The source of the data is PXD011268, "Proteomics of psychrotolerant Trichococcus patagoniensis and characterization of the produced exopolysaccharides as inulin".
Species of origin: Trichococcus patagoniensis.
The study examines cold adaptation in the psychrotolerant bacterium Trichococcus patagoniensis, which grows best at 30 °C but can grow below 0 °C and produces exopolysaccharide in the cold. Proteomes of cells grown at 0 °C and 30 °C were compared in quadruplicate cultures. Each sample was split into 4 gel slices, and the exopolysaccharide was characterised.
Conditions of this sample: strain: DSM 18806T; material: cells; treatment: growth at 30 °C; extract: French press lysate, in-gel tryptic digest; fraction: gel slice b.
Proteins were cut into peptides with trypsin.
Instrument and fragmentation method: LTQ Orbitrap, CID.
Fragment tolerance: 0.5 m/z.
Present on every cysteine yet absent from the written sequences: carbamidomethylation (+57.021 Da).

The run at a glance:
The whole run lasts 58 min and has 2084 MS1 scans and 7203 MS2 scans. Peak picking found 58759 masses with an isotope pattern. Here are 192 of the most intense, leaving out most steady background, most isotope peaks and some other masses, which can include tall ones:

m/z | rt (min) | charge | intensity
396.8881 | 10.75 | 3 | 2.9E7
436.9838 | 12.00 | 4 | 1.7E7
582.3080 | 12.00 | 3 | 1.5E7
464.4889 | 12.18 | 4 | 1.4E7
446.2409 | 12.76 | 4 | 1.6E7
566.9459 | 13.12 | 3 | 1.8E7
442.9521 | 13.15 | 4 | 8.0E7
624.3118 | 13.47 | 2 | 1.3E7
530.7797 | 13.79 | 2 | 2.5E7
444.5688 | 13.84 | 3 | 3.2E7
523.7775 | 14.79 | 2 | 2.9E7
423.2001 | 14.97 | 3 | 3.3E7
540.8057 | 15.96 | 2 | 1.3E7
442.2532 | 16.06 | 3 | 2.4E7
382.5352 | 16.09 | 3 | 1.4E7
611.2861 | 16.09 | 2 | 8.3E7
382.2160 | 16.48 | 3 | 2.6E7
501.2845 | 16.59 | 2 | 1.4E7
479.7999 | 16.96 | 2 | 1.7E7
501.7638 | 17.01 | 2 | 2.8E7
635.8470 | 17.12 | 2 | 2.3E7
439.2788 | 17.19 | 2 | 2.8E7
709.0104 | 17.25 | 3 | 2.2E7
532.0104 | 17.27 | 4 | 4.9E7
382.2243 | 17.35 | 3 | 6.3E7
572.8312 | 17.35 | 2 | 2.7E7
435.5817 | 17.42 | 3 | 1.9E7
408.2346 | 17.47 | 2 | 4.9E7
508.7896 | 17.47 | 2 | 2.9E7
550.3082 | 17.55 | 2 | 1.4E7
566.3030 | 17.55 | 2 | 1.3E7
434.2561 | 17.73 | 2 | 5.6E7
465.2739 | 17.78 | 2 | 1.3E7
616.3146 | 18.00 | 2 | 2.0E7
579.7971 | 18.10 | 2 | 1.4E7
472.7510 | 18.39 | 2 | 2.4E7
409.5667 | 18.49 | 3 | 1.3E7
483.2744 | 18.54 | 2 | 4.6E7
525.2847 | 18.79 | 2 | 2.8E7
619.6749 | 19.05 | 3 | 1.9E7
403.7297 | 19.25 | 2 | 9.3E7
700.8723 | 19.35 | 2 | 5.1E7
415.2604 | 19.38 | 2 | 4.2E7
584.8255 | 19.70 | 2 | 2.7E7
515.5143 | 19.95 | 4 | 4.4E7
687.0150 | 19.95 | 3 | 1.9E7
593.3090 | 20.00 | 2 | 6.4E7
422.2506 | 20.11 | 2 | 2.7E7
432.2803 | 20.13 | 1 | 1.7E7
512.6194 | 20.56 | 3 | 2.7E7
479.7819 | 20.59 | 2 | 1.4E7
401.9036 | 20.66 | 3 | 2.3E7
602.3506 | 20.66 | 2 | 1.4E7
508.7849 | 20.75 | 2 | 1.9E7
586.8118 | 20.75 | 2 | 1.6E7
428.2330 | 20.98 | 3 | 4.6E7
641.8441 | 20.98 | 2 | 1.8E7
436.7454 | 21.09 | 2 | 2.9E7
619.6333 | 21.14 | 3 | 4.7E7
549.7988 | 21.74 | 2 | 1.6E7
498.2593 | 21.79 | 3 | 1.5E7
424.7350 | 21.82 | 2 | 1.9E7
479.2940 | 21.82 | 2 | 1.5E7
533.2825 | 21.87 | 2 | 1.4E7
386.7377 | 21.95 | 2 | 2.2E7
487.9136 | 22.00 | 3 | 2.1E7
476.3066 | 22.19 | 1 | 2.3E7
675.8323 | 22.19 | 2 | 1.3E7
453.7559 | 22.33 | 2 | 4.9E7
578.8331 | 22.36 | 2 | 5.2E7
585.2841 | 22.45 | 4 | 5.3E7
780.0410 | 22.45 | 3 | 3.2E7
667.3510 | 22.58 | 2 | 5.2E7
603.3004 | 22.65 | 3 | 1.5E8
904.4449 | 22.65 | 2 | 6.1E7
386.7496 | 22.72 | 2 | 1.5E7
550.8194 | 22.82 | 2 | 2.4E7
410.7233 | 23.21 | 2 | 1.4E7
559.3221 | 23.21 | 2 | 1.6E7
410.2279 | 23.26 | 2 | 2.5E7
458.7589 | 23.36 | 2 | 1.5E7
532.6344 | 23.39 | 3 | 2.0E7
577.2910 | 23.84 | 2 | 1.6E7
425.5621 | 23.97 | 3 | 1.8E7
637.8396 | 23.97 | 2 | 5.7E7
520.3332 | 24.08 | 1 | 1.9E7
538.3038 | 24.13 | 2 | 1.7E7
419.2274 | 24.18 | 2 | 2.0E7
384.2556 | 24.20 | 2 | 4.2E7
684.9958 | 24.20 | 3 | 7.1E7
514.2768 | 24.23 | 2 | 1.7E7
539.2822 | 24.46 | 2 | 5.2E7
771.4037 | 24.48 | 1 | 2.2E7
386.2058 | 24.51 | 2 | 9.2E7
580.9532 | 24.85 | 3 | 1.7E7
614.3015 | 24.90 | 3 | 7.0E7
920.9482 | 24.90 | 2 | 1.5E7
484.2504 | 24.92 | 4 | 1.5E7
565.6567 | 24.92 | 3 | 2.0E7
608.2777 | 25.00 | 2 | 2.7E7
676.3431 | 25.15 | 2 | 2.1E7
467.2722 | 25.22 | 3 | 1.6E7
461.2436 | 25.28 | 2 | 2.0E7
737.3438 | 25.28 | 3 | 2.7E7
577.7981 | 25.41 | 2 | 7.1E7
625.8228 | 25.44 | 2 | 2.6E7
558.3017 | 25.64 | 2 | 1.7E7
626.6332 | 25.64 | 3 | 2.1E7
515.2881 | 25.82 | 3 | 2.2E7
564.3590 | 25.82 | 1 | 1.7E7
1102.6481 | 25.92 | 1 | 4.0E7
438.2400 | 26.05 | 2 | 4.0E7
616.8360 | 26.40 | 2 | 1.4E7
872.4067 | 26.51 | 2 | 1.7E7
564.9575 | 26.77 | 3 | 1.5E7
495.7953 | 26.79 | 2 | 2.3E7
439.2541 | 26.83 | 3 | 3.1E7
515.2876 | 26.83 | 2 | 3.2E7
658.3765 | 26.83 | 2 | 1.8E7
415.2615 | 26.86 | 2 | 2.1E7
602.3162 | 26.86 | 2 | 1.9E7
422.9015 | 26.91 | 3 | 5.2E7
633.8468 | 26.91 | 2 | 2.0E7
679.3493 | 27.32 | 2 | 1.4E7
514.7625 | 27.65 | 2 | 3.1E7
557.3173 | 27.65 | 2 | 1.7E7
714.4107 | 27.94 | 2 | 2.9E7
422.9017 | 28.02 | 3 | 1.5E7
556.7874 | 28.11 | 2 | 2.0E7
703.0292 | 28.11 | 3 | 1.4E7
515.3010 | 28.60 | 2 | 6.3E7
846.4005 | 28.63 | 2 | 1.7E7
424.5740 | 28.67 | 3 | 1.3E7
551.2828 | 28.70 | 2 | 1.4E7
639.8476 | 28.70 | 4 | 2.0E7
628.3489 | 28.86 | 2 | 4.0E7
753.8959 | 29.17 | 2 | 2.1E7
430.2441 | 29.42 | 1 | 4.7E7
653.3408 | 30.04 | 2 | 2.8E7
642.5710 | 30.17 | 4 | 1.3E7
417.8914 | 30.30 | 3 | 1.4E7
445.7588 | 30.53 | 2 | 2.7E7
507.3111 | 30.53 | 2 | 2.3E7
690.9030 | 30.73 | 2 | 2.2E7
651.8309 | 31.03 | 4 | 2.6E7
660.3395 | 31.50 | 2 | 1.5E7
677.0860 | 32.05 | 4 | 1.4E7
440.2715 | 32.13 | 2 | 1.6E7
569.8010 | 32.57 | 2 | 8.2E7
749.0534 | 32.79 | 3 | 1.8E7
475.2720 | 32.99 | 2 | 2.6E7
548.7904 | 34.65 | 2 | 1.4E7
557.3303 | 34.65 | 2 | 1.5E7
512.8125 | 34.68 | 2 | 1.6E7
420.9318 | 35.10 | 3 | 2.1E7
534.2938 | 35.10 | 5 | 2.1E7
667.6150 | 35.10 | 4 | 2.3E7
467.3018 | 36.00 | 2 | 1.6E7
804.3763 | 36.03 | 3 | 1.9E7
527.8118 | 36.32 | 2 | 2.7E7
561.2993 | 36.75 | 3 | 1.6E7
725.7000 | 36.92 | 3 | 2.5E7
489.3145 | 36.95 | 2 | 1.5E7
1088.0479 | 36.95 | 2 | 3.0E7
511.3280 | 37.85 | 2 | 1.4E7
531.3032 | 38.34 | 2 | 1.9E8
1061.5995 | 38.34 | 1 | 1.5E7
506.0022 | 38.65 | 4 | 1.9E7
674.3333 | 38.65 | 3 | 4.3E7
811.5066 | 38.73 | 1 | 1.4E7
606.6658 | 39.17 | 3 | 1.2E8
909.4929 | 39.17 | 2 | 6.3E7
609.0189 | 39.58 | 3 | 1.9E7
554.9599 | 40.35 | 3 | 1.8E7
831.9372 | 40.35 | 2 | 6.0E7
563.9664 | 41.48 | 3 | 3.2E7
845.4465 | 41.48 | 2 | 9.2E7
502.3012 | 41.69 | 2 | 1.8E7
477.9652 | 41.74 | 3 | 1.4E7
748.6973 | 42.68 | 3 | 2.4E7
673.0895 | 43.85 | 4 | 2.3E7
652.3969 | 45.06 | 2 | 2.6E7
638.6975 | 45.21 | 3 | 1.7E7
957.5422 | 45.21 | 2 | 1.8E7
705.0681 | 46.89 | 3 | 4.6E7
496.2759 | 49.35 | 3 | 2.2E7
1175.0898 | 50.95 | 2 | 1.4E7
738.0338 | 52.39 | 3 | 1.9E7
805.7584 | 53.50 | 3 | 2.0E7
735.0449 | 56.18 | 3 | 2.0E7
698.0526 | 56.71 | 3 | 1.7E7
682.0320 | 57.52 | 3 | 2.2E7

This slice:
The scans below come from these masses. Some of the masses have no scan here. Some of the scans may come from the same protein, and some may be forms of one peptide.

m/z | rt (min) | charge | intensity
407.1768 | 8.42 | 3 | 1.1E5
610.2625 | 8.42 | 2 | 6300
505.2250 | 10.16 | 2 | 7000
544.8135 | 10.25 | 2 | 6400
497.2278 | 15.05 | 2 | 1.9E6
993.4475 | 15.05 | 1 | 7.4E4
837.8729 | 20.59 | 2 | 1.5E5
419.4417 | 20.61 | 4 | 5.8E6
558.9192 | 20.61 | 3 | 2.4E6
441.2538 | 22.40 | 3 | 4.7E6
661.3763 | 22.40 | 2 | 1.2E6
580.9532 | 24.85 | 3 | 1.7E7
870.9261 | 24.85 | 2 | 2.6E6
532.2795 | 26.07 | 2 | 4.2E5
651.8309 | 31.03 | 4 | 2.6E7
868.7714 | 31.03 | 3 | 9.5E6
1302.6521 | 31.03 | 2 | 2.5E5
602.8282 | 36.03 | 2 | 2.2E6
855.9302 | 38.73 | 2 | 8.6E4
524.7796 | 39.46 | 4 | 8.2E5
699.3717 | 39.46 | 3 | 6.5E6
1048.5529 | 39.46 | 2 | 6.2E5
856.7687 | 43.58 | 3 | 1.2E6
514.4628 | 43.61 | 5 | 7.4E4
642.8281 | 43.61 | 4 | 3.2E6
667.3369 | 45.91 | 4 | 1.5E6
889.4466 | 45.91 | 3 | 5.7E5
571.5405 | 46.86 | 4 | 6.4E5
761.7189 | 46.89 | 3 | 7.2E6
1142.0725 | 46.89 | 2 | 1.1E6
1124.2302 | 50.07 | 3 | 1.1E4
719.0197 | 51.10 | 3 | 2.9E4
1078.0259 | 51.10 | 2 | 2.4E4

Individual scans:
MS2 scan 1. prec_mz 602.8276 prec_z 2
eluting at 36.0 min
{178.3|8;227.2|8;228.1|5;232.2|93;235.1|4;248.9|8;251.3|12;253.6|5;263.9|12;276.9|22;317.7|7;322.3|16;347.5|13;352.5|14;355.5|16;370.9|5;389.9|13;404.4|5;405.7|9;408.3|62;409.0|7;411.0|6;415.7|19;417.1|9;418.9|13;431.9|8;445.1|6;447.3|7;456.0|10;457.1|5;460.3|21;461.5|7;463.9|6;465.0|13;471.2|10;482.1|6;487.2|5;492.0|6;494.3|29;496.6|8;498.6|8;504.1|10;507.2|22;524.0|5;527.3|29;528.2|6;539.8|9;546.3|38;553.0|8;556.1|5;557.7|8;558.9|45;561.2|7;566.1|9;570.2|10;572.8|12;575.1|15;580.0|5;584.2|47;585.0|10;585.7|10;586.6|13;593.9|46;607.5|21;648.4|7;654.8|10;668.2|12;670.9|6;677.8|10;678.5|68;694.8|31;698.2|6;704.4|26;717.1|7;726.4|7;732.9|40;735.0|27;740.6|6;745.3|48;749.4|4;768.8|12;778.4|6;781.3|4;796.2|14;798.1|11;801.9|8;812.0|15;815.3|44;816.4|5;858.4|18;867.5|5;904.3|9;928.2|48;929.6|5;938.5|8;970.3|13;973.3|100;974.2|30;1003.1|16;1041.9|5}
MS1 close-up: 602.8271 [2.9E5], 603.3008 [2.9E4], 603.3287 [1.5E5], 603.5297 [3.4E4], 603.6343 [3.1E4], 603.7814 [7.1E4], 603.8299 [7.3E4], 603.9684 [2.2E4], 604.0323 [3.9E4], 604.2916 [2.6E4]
Annotation: 232.2 y2, 276.9 b2, 408.3 y7++, 460.3 y4, 465.0 y8++, 527.3 b4, 528.2 b4 isotope, 546.3 y9++, 593.9 parent-H2O++, 607.5 y5, 678.5 y6, 745.3 b6, 815.3 y7, 816.4 y7 isotope, 858.4 b7, 928.2 y8, 973.3 b8, 974.2 b8 isotope
Top hit: LYLHAFLDGR - 80%; alternatively IYLHAFLDGR - 15%
Mass alone cannot separate the I and L versions.
From: 2,3-bisphosphoglycerate-independent phosphoglycerate mutase (gpmI, A0A2T5IN72)

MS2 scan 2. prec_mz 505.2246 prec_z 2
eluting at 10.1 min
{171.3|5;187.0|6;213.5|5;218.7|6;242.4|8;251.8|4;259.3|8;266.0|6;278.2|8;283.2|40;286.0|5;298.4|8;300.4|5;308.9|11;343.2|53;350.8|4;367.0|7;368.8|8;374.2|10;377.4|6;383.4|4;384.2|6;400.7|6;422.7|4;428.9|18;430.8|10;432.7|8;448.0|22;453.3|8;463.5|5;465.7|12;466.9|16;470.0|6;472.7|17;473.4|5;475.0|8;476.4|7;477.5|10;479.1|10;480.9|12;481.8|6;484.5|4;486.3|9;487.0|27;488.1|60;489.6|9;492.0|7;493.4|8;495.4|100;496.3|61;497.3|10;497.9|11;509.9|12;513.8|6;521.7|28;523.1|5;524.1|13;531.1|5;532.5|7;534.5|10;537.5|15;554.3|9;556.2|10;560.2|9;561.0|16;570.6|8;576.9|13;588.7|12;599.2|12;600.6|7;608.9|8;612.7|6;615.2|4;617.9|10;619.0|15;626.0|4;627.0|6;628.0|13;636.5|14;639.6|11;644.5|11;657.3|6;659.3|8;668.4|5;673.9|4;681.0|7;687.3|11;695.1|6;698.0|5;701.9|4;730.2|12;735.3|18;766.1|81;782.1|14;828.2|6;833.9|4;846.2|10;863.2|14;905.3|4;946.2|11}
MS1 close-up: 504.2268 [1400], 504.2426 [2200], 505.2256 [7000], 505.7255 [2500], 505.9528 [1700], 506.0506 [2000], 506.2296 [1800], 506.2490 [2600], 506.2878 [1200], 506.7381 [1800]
Annotation: 448.0 y8++, 488.1 y5, 561.0 b5-H2O, 619.0 y6, 766.1 y7, 846.2 b8-NH3, 863.2 b8
Top hit: NEM(ox)MGNAVK - 95%
From: 2,3-bisphosphoglycerate-independent phosphoglycerate mutase (gpmI, A0A2T5IN72)

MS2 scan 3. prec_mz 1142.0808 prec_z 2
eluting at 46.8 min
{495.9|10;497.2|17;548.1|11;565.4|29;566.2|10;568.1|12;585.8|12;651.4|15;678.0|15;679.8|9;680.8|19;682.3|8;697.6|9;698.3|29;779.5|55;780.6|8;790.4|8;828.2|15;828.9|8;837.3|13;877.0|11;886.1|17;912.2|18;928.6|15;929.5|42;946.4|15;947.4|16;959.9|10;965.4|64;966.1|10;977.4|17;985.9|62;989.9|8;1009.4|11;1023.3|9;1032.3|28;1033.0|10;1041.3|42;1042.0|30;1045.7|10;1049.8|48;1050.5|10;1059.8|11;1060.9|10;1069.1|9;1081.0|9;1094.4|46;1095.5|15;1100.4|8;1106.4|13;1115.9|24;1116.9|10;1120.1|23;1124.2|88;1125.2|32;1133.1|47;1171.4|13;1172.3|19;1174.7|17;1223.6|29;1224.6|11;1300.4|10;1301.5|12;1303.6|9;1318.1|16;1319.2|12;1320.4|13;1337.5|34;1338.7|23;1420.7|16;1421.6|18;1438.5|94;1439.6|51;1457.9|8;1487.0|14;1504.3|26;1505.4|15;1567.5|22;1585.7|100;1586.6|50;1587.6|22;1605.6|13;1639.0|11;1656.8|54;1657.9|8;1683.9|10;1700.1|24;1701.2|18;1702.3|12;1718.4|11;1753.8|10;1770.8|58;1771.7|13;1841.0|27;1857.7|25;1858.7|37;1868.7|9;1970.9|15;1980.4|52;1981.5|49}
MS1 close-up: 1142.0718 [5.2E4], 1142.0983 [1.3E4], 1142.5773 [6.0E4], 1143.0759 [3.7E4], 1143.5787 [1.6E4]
Annotation: 565.4 y4, 566.2 y4 isotope, 698.3 b7, 779.5 y6, 780.6 y6 isotope, 828.9 y13++, 886.1 y14++, 928.6 b9-H2O, 929.5 y15++, 946.4 b9, 947.4 y7-H2O, 965.4 y7, 985.9 y16++, 1049.8 y17++, 1094.4 y8, 1095.5 y8 isotope, 1133.1 parent-H2O++, 1223.6 y9, 1224.6 y9 isotope, 1337.5 y10, 1420.7 y11-H2O, 1421.6 y11-NH3, 1438.5 y11, 1439.6 y11 isotope, 1585.7 y12, 1586.6 y12 isotope, 1605.6 b14, 1656.8 y13, 1657.9 y13 isotope, 1753.8 y14-NH3, 1770.8 y14, 1771.7 y14 isotope, 1857.7 y15, 1970.9 y16
Top hit: AIQLSNAFTNEEWTLFDRK - 99%
From: 2,3-bisphosphoglycerate-independent phosphoglycerate mutase (gpmI, A0A2T5IN72)

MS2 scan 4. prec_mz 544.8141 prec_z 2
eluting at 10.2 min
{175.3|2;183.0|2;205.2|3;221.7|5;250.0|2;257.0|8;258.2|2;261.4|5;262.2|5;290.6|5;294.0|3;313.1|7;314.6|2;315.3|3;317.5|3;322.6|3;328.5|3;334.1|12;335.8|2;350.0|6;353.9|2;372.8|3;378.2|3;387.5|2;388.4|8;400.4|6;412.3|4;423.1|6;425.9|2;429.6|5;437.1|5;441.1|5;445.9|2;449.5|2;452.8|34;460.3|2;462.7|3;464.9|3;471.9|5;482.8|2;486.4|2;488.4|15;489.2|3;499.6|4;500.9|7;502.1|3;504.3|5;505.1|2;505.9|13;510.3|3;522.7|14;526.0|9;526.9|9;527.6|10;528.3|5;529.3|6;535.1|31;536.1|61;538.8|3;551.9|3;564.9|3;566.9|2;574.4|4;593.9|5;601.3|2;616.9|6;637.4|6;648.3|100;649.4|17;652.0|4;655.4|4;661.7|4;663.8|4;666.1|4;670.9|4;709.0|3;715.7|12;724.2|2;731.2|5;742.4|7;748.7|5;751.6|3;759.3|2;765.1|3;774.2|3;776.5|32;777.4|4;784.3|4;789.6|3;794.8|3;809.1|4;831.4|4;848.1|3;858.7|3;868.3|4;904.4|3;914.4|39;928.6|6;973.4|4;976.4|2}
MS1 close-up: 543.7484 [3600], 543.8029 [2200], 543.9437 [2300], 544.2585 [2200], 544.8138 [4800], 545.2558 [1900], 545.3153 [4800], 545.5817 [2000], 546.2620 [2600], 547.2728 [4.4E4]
Annotation: 313.1 b3, 437.1 y3, 452.8 y7++, 488.4 y8++, 536.1 parent-H2O++, 648.3 y5, 649.4 y5 isotope, 776.5 y6, 777.4 y6 isotope, 904.4 y7, 914.4 b8
Top hit: LAKKPNFDR - 90%
From: 2,3-bisphosphoglycerate-independent phosphoglycerate mutase (gpmI, A0A2T5IN72)

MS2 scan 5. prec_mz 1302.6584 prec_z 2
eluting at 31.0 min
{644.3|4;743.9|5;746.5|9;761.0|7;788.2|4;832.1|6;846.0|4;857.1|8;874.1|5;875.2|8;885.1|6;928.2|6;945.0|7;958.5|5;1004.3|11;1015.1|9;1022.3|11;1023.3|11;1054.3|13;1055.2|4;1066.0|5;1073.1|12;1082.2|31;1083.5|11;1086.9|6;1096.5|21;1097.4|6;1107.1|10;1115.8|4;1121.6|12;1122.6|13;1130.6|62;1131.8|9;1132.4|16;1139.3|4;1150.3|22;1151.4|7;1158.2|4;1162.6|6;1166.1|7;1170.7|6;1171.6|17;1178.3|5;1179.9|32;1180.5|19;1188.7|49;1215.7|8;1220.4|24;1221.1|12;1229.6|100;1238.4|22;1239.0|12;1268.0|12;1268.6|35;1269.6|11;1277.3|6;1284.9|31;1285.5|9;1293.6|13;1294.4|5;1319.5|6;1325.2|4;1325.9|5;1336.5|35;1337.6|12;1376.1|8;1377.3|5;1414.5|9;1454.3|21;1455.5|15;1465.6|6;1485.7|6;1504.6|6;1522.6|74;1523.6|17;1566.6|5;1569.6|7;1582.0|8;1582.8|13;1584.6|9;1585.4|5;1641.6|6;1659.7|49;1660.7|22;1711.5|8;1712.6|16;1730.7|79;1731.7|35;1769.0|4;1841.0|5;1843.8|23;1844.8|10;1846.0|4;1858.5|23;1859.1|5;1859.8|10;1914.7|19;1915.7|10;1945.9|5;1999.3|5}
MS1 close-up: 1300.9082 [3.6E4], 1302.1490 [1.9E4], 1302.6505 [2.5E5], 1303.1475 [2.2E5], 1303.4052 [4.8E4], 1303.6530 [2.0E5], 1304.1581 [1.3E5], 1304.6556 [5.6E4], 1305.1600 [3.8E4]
Annotation: 746.5 y7, 761.0 b7, 874.1 b8, 875.2 y8, 928.2 b9-NH3, 1004.3 y9-H2O, 1015.1 y19++, 1022.3 y9, 1054.3 a10, 1073.1 b20++, 1082.2 b10, 1096.5 y20++, 1121.6 b11-H2O or b21-H2O++, 1130.6 b21++, 1132.4 y10-H2O or y21++, 1139.3 b11, 1150.3 y10, 1151.4 y10 isotope, 1179.9 b22++, 1188.7 y22++, 1229.6 b23++, 1268.6 b12, 1269.6 b12 isotope, 1293.6 parent-H2O++, 1319.5 y12-NH3, 1336.5 y12, 1337.6 y12 isotope, 1454.3 b14, 1455.5 b14 isotope, 1465.6 y13, 1504.6 y14-H2O, 1522.6 y14, 1523.6 y14 isotope, 1582.8 b15, 1641.6 y15-H2O, 1659.7 y15, 1660.7 y15 isotope, 1712.6 b16-NH3 or y16-H2O, 1730.7 y16, 1731.7 y16 isotope, 1843.8 y17, 1844.8 y17 isotope, 1858.5 b17, 1914.7 y18, 1915.7 y18 isotope, 1945.9 b18
Top hit: VELAYNAIAHGEGEKFESAQDVVK - 99%
From: 2,3-bisphosphoglycerate-independent phosphoglycerate mutase (gpmI, A0A2T5IN72)

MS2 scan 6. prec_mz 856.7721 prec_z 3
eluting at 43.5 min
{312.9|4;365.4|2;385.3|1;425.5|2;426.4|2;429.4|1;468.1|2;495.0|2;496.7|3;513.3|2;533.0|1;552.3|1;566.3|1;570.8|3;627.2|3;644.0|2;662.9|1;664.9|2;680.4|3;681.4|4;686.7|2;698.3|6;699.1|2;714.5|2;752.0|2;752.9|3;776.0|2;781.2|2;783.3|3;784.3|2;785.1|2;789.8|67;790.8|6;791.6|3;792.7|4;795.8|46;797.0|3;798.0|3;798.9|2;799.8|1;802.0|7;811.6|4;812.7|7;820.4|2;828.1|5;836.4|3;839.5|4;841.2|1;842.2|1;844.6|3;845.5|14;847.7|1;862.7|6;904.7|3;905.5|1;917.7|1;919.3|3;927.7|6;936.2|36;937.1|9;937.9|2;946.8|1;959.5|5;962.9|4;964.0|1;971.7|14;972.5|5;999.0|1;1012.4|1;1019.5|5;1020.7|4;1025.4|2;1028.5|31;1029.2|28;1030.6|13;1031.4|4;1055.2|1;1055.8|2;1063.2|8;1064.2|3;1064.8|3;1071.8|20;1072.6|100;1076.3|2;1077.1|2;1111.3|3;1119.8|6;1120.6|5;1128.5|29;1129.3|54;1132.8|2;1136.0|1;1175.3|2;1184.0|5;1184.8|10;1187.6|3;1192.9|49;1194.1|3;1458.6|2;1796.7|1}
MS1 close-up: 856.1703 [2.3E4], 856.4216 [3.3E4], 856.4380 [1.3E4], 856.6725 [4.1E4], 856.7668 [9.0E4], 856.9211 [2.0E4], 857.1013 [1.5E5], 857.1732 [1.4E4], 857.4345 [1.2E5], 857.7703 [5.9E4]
Compared with scan 3, the neutral mass is about 285.15 Da heavier. The peaks in common include scan 3's b7. Moved by the same mass, divided by the ion's charge: that scan's y6 to 1064.8 (y8 here), y13++ to 971.7 (y15++ here), y14++ to 1028.5 (y16++ here), y15++ to 1071.8 (y17++ here), y16++ to 1128.5 (y18++ here).
Annotation: 627.2 b6, 698.3 b7, 699.1 b7 isotope, 795.8 y19+++, 845.5 b8, 862.7 y13++, 936.2 y14++, 971.7 y15++, 1019.5 y16-H2O++, 1028.5 y16++, 1063.2 y17-H2O++, 1064.8 y8, 1071.8 y17++, 1128.5 y18++, 1192.9 y19++
Top hit: AIQLSNAFTNEEWTLFDRKER - 99%
From: 2,3-bisphosphoglycerate-independent phosphoglycerate mutase (gpmI, A0A2T5IN72)

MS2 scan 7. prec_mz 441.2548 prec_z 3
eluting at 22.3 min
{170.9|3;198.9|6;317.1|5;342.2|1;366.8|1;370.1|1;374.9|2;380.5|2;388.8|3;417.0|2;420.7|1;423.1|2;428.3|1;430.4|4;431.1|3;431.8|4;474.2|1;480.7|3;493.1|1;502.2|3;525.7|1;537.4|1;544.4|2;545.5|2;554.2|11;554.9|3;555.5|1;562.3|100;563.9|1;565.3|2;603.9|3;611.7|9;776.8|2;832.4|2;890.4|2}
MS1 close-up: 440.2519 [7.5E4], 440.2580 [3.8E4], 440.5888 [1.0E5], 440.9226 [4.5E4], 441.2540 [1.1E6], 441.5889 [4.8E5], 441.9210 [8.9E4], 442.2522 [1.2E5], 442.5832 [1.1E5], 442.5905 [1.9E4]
Annotation: 170.9 a2, 198.9 b2, 317.1 y5++, 480.7 y8++, 554.2 y9-NH3++, 562.3 y9++, 611.7 y10++
Top hit: VVYQSLTRIDK - 99%
From: 2,3-bisphosphoglycerate-independent phosphoglycerate mutase (gpmI, A0A2T5IN72)

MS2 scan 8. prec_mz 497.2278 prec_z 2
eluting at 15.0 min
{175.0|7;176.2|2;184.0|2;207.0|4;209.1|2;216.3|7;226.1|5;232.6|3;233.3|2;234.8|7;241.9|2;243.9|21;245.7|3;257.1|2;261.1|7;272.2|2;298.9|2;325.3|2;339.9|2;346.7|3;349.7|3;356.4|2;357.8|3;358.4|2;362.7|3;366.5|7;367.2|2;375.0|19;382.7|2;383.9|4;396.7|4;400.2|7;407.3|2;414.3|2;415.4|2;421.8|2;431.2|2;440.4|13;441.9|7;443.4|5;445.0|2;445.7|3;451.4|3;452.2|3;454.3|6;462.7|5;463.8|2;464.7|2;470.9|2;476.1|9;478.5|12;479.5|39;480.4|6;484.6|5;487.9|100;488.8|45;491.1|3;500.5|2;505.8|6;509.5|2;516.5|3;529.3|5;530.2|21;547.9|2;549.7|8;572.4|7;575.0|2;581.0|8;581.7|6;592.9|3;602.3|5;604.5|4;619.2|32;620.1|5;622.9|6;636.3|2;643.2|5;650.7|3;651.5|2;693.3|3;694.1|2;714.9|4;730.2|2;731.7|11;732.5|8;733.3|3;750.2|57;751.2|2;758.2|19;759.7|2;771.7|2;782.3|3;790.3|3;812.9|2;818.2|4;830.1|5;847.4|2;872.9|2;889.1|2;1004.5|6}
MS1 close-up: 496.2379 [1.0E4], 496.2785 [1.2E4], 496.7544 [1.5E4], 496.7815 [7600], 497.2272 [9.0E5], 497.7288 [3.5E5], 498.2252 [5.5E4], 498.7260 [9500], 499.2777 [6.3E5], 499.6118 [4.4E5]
Against scan 2, this peptide measures about 15.99 Da lighter. The peaks in common include scan 2's y6. Moved by the same mass, divided by the ion's charge: scan 2's y7 to 750.2, y8++ to 440.4.
Annotation: 243.9 b2, 375.0 b3, 440.4 y8++, 619.2 y6, 620.1 y6 isotope, 750.2 y7, 751.2 y7 isotope, 830.1 b8-NH3
Top hit: NEMMGNAVK - 99%
From: 2,3-bisphosphoglycerate-independent phosphoglycerate mutase (gpmI, A0A2T5IN72)

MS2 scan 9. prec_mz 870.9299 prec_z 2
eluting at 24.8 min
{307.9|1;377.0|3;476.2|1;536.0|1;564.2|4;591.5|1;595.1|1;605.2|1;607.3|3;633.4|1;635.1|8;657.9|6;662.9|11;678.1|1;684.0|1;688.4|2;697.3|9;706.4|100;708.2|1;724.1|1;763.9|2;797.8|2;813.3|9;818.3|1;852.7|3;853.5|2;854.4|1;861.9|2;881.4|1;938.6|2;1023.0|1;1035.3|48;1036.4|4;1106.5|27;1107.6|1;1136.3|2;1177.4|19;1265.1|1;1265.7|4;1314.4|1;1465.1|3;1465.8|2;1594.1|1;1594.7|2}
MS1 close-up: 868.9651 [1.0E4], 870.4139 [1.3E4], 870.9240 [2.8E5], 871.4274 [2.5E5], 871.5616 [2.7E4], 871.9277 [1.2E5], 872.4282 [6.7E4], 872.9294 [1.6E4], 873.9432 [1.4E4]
Annotation: 476.2 y4, 564.2 b5, 607.3 a6, 635.1 b6, 657.9 y12++, 688.4 b7-H2O, 697.3 y13-H2O++, 706.4 b7 or y13++, 813.3 y15++, 861.9 parent-H2O++, 881.4 y7, 1035.3 y9, 1036.4 y9 isotope, 1106.5 y10, 1107.6 y10 isotope, 1136.3 b11, 1177.4 y11, 1265.7 b12, 1465.8 b14, 1594.7 b15
Top hit: DVDPHAAPGYIETVEK - 99%
From: 2,3-bisphosphoglycerate-independent phosphoglycerate mutase (gpmI, A0A2T5IN72)

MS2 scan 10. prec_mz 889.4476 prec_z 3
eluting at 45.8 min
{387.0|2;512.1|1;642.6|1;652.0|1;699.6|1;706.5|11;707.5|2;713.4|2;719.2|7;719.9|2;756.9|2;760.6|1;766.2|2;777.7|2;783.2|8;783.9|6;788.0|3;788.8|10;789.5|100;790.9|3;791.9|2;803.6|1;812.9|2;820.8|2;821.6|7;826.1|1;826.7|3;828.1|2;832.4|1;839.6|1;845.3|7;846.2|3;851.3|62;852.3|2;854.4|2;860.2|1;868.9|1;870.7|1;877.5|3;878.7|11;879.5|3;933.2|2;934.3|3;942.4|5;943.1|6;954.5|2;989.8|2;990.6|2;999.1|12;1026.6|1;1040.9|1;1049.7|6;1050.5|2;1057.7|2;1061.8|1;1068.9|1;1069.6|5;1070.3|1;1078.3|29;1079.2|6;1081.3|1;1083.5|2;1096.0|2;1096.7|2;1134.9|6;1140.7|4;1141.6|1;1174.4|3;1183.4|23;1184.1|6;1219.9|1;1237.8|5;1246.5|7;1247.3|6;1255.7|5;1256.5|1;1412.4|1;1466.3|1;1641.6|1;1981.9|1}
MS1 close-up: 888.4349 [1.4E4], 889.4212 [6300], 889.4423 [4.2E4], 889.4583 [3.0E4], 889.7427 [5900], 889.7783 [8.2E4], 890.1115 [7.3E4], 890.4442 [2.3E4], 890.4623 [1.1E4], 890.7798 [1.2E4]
Annotation: 706.5 y11++, 756.9 y19+++, 789.5 y20+++, 851.3 y22+++, 878.7 y14++, 999.1 y16++, 1049.7 y17++, 1078.3 y18++, 1134.9 y19++, 1183.4 y20++, 1246.5 b22++, 1255.7 b12, 1256.5 b12 isotope
Top hit: DGEPIGTLKDNDSIIFFNFRPDR - 99%
From: 2,3-bisphosphoglycerate-independent phosphoglycerate mutase (gpmI, A0A2T5IN72)

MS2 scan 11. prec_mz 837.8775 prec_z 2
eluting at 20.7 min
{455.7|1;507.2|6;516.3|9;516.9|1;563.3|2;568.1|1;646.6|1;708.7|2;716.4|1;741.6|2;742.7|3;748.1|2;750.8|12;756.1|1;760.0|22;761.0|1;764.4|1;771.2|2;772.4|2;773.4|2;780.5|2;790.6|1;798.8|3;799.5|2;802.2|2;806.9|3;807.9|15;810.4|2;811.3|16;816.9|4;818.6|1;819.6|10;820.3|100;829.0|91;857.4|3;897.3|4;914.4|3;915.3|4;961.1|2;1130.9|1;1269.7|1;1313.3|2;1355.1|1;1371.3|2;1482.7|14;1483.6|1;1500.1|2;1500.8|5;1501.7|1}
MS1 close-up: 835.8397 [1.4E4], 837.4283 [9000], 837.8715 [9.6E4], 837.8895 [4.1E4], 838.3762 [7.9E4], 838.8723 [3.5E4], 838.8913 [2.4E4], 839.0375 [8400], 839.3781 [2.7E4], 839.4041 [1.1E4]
Annotation: 507.2 y7-H2O++, 516.3 y7++, 750.8 b11++, 829.0 parent-H2O++, 857.4 y6-H2O, 897.3 b7-H2O, 915.3 b7, 1482.7 b11-H2O, 1500.8 b11, 1501.7 b11 isotope
Top hit: YYAMDRDNRWER - 99%
From: 2,3-bisphosphoglycerate-independent phosphoglycerate mutase (gpmI, A0A2T5IN72)

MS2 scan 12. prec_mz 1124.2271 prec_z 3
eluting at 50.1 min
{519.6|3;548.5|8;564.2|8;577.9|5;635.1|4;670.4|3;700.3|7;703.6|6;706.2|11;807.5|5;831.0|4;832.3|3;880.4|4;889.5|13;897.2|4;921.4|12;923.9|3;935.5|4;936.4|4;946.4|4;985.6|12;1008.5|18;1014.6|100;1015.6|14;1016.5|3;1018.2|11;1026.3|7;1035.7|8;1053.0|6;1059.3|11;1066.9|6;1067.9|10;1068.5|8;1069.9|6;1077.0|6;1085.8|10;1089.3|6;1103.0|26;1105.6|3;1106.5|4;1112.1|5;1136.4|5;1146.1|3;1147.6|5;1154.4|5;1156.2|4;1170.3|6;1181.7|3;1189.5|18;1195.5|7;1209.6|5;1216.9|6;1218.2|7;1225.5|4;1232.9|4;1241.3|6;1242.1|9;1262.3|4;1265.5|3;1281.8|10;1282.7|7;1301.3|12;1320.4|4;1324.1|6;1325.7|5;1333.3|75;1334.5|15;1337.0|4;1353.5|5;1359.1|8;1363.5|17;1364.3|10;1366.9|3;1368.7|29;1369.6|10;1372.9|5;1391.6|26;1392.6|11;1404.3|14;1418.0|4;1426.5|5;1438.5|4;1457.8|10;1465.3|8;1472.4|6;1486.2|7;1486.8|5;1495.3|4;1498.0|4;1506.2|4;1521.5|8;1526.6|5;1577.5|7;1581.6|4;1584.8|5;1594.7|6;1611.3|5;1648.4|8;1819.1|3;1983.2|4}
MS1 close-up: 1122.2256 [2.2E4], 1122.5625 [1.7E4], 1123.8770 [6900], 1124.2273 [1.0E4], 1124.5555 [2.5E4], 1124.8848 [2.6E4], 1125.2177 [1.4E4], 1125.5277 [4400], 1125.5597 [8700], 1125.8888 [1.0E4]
Relative to scan 9, this peptide measures about 1629.81 Da heavier. Shared peaks include that scan's b5, b6, b11, b12 and b15.
Annotation: 564.2 b5, 635.1 b6, 706.2 b7, 897.2 b17++, 1008.5 y29-H2O+++, 1014.6 y29+++, 1018.2 b29+++, 1035.7 b19++, 1059.3 y11, 1085.8 y31+++, 1136.4 b11, 1154.4 y12-H2O, 1242.1 b23++, 1265.5 b12, 1301.3 y13, 1333.3 y25++, 1368.7 y26++, 1391.6 b26++, 1404.3 y27++, 1426.5 b27++, 1526.6 b29++, 1594.7 b15
Top hit: DVDPHAAPGYIETVEKAM(ox)EEIGLGEIATVSGR - 99%
From: 2,3-bisphosphoglycerate-independent phosphoglycerate mutase (gpmI, A0A2T5IN72)

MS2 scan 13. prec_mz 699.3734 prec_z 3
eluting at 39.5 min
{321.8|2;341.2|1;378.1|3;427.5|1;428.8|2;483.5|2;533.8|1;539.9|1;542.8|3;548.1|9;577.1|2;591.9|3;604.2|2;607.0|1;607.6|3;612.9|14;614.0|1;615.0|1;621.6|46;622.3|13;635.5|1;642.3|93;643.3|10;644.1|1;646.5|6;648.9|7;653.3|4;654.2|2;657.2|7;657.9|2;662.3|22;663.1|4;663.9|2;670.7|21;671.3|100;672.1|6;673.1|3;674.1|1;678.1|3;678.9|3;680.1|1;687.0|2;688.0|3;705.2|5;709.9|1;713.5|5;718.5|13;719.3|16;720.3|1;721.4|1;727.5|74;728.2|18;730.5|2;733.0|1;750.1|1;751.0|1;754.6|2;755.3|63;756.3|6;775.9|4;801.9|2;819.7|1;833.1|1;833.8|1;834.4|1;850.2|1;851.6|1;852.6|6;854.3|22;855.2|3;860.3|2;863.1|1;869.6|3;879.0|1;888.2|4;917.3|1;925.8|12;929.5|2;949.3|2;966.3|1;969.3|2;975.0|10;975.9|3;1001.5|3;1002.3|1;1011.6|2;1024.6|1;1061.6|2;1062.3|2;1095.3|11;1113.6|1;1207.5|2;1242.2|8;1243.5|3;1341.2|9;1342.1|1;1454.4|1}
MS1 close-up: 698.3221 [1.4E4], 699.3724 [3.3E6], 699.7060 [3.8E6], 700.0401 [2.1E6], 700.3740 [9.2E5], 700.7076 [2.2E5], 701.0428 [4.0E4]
Annotation: 378.1 y7++, 548.1 b10++, 621.6 b11++, 642.3 y6, 643.3 y6 isotope, 662.3 b12-H2O++, 671.3 b12++, 718.5 b13-H2O++, 727.5 b13++, 755.3 y7, 756.3 y7 isotope, 852.6 y15++, 854.3 y8, 855.2 y8 isotope, 860.3 b16-H2O++, 869.6 b16++, 888.2 y16++, 925.8 b17++, 949.3 b9-NH3, 969.3 y17++, 1001.5 y9, 1002.3 y9 isotope, 1095.3 b10, 1242.2 b11, 1341.2 b12, 1342.1 b12 isotope
Top hit: ASYADNKTDEFVLPSVIVK - 99%
From: 2,3-bisphosphoglycerate-independent phosphoglycerate mutase (gpmI, A0A2T5IN72)

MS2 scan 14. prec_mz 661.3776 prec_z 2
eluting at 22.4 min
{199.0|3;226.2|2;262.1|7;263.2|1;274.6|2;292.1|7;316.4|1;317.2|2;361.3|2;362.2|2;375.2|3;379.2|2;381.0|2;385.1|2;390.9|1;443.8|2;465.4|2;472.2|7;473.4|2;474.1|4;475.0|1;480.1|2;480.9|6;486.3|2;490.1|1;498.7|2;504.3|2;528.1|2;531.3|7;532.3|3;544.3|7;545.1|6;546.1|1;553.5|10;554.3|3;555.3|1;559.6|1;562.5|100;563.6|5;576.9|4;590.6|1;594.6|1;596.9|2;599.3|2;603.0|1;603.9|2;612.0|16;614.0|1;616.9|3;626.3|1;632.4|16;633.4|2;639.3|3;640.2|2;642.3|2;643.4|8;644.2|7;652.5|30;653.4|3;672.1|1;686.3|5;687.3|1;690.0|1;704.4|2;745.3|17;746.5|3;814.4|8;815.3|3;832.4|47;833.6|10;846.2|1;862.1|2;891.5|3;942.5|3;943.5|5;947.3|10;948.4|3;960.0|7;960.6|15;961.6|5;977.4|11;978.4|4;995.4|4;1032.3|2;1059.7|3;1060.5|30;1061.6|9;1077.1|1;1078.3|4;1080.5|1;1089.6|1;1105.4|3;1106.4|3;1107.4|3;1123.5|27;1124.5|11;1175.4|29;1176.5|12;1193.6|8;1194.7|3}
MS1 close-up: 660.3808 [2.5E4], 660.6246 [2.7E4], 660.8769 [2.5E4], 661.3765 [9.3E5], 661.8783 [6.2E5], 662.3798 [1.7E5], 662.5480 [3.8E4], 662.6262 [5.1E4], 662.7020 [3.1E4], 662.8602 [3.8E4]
Same neutral mass as scan 7, at another charge and at about the same time. Shared peaks include scan 7's b2, y8++, y9++ and y10++.
Annotation: 199.0 b2, 262.1 y2, 375.2 y3, 472.2 b4-H2O, 473.4 b4-H2O isotope, 480.9 y8++, 531.3 y4, 553.5 y9-H2O++, 562.5 y9++, 612.0 y10++, 632.4 y5, 633.4 y5 isotope, 652.5 parent-H2O++, 745.3 y6, 746.5 y6 isotope, 814.4 y7-H2O, 832.4 y7, 833.6 y7 isotope, 942.5 y8-H2O, 943.5 y8-NH3, 947.3 b8, 948.4 b8 isotope, 960.6 y8, 961.6 y8 isotope, 1060.5 b9, 1061.6 b9 isotope, 1106.4 y9-NH3, 1107.4 y9-NH3 isotope, 1123.5 y9, 1124.5 y9 isotope, 1175.4 b10, 1176.5 b10 isotope
Top hit: VVYQSLTRIDK - 99%
From: 2,3-bisphosphoglycerate-independent phosphoglycerate mutase (gpmI, A0A2T5IN72)

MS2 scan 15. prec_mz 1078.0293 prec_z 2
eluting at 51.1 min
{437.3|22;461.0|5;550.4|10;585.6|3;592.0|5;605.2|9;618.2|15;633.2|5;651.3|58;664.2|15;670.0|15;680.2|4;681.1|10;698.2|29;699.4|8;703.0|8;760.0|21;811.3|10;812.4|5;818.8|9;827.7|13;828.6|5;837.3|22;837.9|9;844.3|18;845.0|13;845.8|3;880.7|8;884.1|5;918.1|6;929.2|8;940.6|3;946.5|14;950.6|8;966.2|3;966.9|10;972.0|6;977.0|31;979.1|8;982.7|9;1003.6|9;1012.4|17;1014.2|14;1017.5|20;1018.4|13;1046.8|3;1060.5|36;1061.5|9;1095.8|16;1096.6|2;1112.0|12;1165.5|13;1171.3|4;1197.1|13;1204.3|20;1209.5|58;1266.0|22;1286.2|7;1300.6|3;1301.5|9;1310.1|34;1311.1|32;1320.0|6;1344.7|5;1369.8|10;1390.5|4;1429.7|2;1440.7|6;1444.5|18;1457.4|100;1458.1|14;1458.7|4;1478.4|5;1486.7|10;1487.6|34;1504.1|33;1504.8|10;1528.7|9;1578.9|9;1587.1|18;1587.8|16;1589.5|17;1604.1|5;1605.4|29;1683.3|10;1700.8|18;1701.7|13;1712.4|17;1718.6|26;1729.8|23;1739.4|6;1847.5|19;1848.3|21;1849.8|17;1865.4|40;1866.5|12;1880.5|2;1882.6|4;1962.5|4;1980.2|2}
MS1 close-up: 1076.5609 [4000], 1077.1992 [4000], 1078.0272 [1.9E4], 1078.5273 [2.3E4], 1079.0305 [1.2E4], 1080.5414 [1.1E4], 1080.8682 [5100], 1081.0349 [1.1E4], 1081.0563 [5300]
Against scan 3, this peptide measures about 128.10 Da lighter. Recurring here: that scan's b7, b9 and b14. Moved by the same mass: that scan's y6 to 651.3 (y5 here), y7 to 837.3 (y6 here), y8 to 966.2 (y7 here), y10 to 1209.5 (y9 here), y11 to 1310.1 (y10 here).
Annotation: 605.2 y9++, 633.2 y5-H2O, 651.3 y5, 680.2 b7-H2O, 681.1 b7-NH3, 698.2 b7, 837.3 y6, 946.5 b9, 966.2 y7, 977.0 y16-H2O++, 1060.5 b10, 1061.5 b10 isotope, 1171.3 b11-H2O, 1209.5 y9, 1300.6 b12-H2O, 1301.5 b12-NH3, 1310.1 y10, 1311.1 y10 isotope, 1440.7 y11-NH3, 1457.4 y11, 1487.6 b13-NH3, 1528.7 y12, 1605.4 b14, 1700.8 b15-H2O, 1718.6 b15, 1729.8 y14
Top hit: AIQLSNAFTNEEWTLFDR - 99%
From: 2,3-bisphosphoglycerate-independent phosphoglycerate mutase (gpmI, A0A2T5IN72)

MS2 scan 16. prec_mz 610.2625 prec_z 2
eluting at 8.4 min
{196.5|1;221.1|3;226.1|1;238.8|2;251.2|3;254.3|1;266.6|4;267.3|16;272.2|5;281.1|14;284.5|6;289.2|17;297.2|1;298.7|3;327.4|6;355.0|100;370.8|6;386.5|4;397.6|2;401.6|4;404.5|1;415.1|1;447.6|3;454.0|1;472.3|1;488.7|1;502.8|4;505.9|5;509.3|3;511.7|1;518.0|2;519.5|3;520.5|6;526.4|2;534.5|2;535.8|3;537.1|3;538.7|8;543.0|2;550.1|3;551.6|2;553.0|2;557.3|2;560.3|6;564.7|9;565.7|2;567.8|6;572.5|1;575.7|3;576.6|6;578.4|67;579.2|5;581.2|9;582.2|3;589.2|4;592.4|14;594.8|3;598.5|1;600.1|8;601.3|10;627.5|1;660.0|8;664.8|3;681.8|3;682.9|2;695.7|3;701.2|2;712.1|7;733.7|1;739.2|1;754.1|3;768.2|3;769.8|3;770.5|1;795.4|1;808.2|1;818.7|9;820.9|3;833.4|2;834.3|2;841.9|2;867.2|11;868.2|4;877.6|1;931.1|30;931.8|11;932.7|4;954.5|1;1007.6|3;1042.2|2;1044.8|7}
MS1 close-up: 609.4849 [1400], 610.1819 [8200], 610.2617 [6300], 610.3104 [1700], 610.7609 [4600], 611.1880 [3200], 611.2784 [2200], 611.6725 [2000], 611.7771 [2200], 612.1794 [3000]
Annotation: 281.1 y4++, 289.2 y2, 327.4 b2, 560.3 y4, 601.3 parent-H2O++, 931.1 b7
Top hit: YYAM(ox)DRDNR - 90%
From: 2,3-bisphosphoglycerate-independent phosphoglycerate mutase (gpmI, A0A2T5IN72)

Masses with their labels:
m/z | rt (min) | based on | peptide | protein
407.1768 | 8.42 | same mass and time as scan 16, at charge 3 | YYAM(ox)DRDNR | gpmI
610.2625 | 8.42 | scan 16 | YYAM(ox)DRDNR | gpmI
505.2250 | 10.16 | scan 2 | NEM(ox)MGNAVK | gpmI
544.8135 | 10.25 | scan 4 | LAKKPNFDR | gpmI
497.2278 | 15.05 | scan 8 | NEMMGNAVK | gpmI
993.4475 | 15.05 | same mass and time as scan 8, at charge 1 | NEMMGNAVK | gpmI
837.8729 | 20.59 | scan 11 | YYAMDRDNRWER | gpmI
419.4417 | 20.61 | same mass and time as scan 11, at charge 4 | YYAMDRDNRWER | gpmI
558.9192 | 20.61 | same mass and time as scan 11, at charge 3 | YYAMDRDNRWER | gpmI
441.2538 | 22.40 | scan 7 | VVYQSLTRIDK | gpmI
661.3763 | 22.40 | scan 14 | VVYQSLTRIDK | gpmI
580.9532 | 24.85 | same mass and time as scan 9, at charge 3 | DVDPHAAPGYIETVEK | gpmI
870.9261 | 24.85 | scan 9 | DVDPHAAPGYIETVEK | gpmI
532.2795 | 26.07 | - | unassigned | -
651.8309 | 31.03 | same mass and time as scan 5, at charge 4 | VELAYNAIAHGEGEKFESAQDVVK | gpmI
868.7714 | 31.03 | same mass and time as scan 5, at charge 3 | VELAYNAIAHGEGEKFESAQDVVK | gpmI
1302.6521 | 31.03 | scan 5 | VELAYNAIAHGEGEKFESAQDVVK | gpmI
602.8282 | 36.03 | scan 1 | LYLHAFLDGR (I or L uncertain) | gpmI
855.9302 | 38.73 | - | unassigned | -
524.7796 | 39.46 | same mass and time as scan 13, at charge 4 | ASYADNKTDEFVLPSVIVK | gpmI
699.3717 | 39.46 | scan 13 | ASYADNKTDEFVLPSVIVK | gpmI
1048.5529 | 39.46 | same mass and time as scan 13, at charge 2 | ASYADNKTDEFVLPSVIVK | gpmI
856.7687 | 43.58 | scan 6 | AIQLSNAFTNEEWTLFDRKER | gpmI
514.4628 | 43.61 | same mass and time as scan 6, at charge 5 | AIQLSNAFTNEEWTLFDRKER | gpmI
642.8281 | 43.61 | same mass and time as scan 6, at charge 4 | AIQLSNAFTNEEWTLFDRKER | gpmI
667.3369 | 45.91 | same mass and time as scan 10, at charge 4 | DGEPIGTLKDNDSIIFFNFRPDR | gpmI
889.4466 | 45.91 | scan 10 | DGEPIGTLKDNDSIIFFNFRPDR | gpmI
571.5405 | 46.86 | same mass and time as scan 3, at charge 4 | AIQLSNAFTNEEWTLFDRK | gpmI
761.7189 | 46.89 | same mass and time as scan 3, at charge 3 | AIQLSNAFTNEEWTLFDRK | gpmI
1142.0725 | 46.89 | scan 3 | AIQLSNAFTNEEWTLFDRK | gpmI
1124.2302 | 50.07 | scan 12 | DVDPHAAPGYIETVEKAM(ox)EEIGLGEIATVSGR | gpmI
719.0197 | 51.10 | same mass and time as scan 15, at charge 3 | AIQLSNAFTNEEWTLFDR | gpmI
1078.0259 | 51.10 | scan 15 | AIQLSNAFTNEEWTLFDR | gpmI

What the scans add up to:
- Scans 1, 2, 3, 4, 5, 6, 7, 8, 9, 10, 11, 12, 13, 14, 15 and 16: 14 peptides of 2,3-bisphosphoglycerate-independent phosphoglycerate mutase (gpmI, A0A2T5IN72). These scans cover residues 18-35, 74-84 and 144-284 of its 510 residues.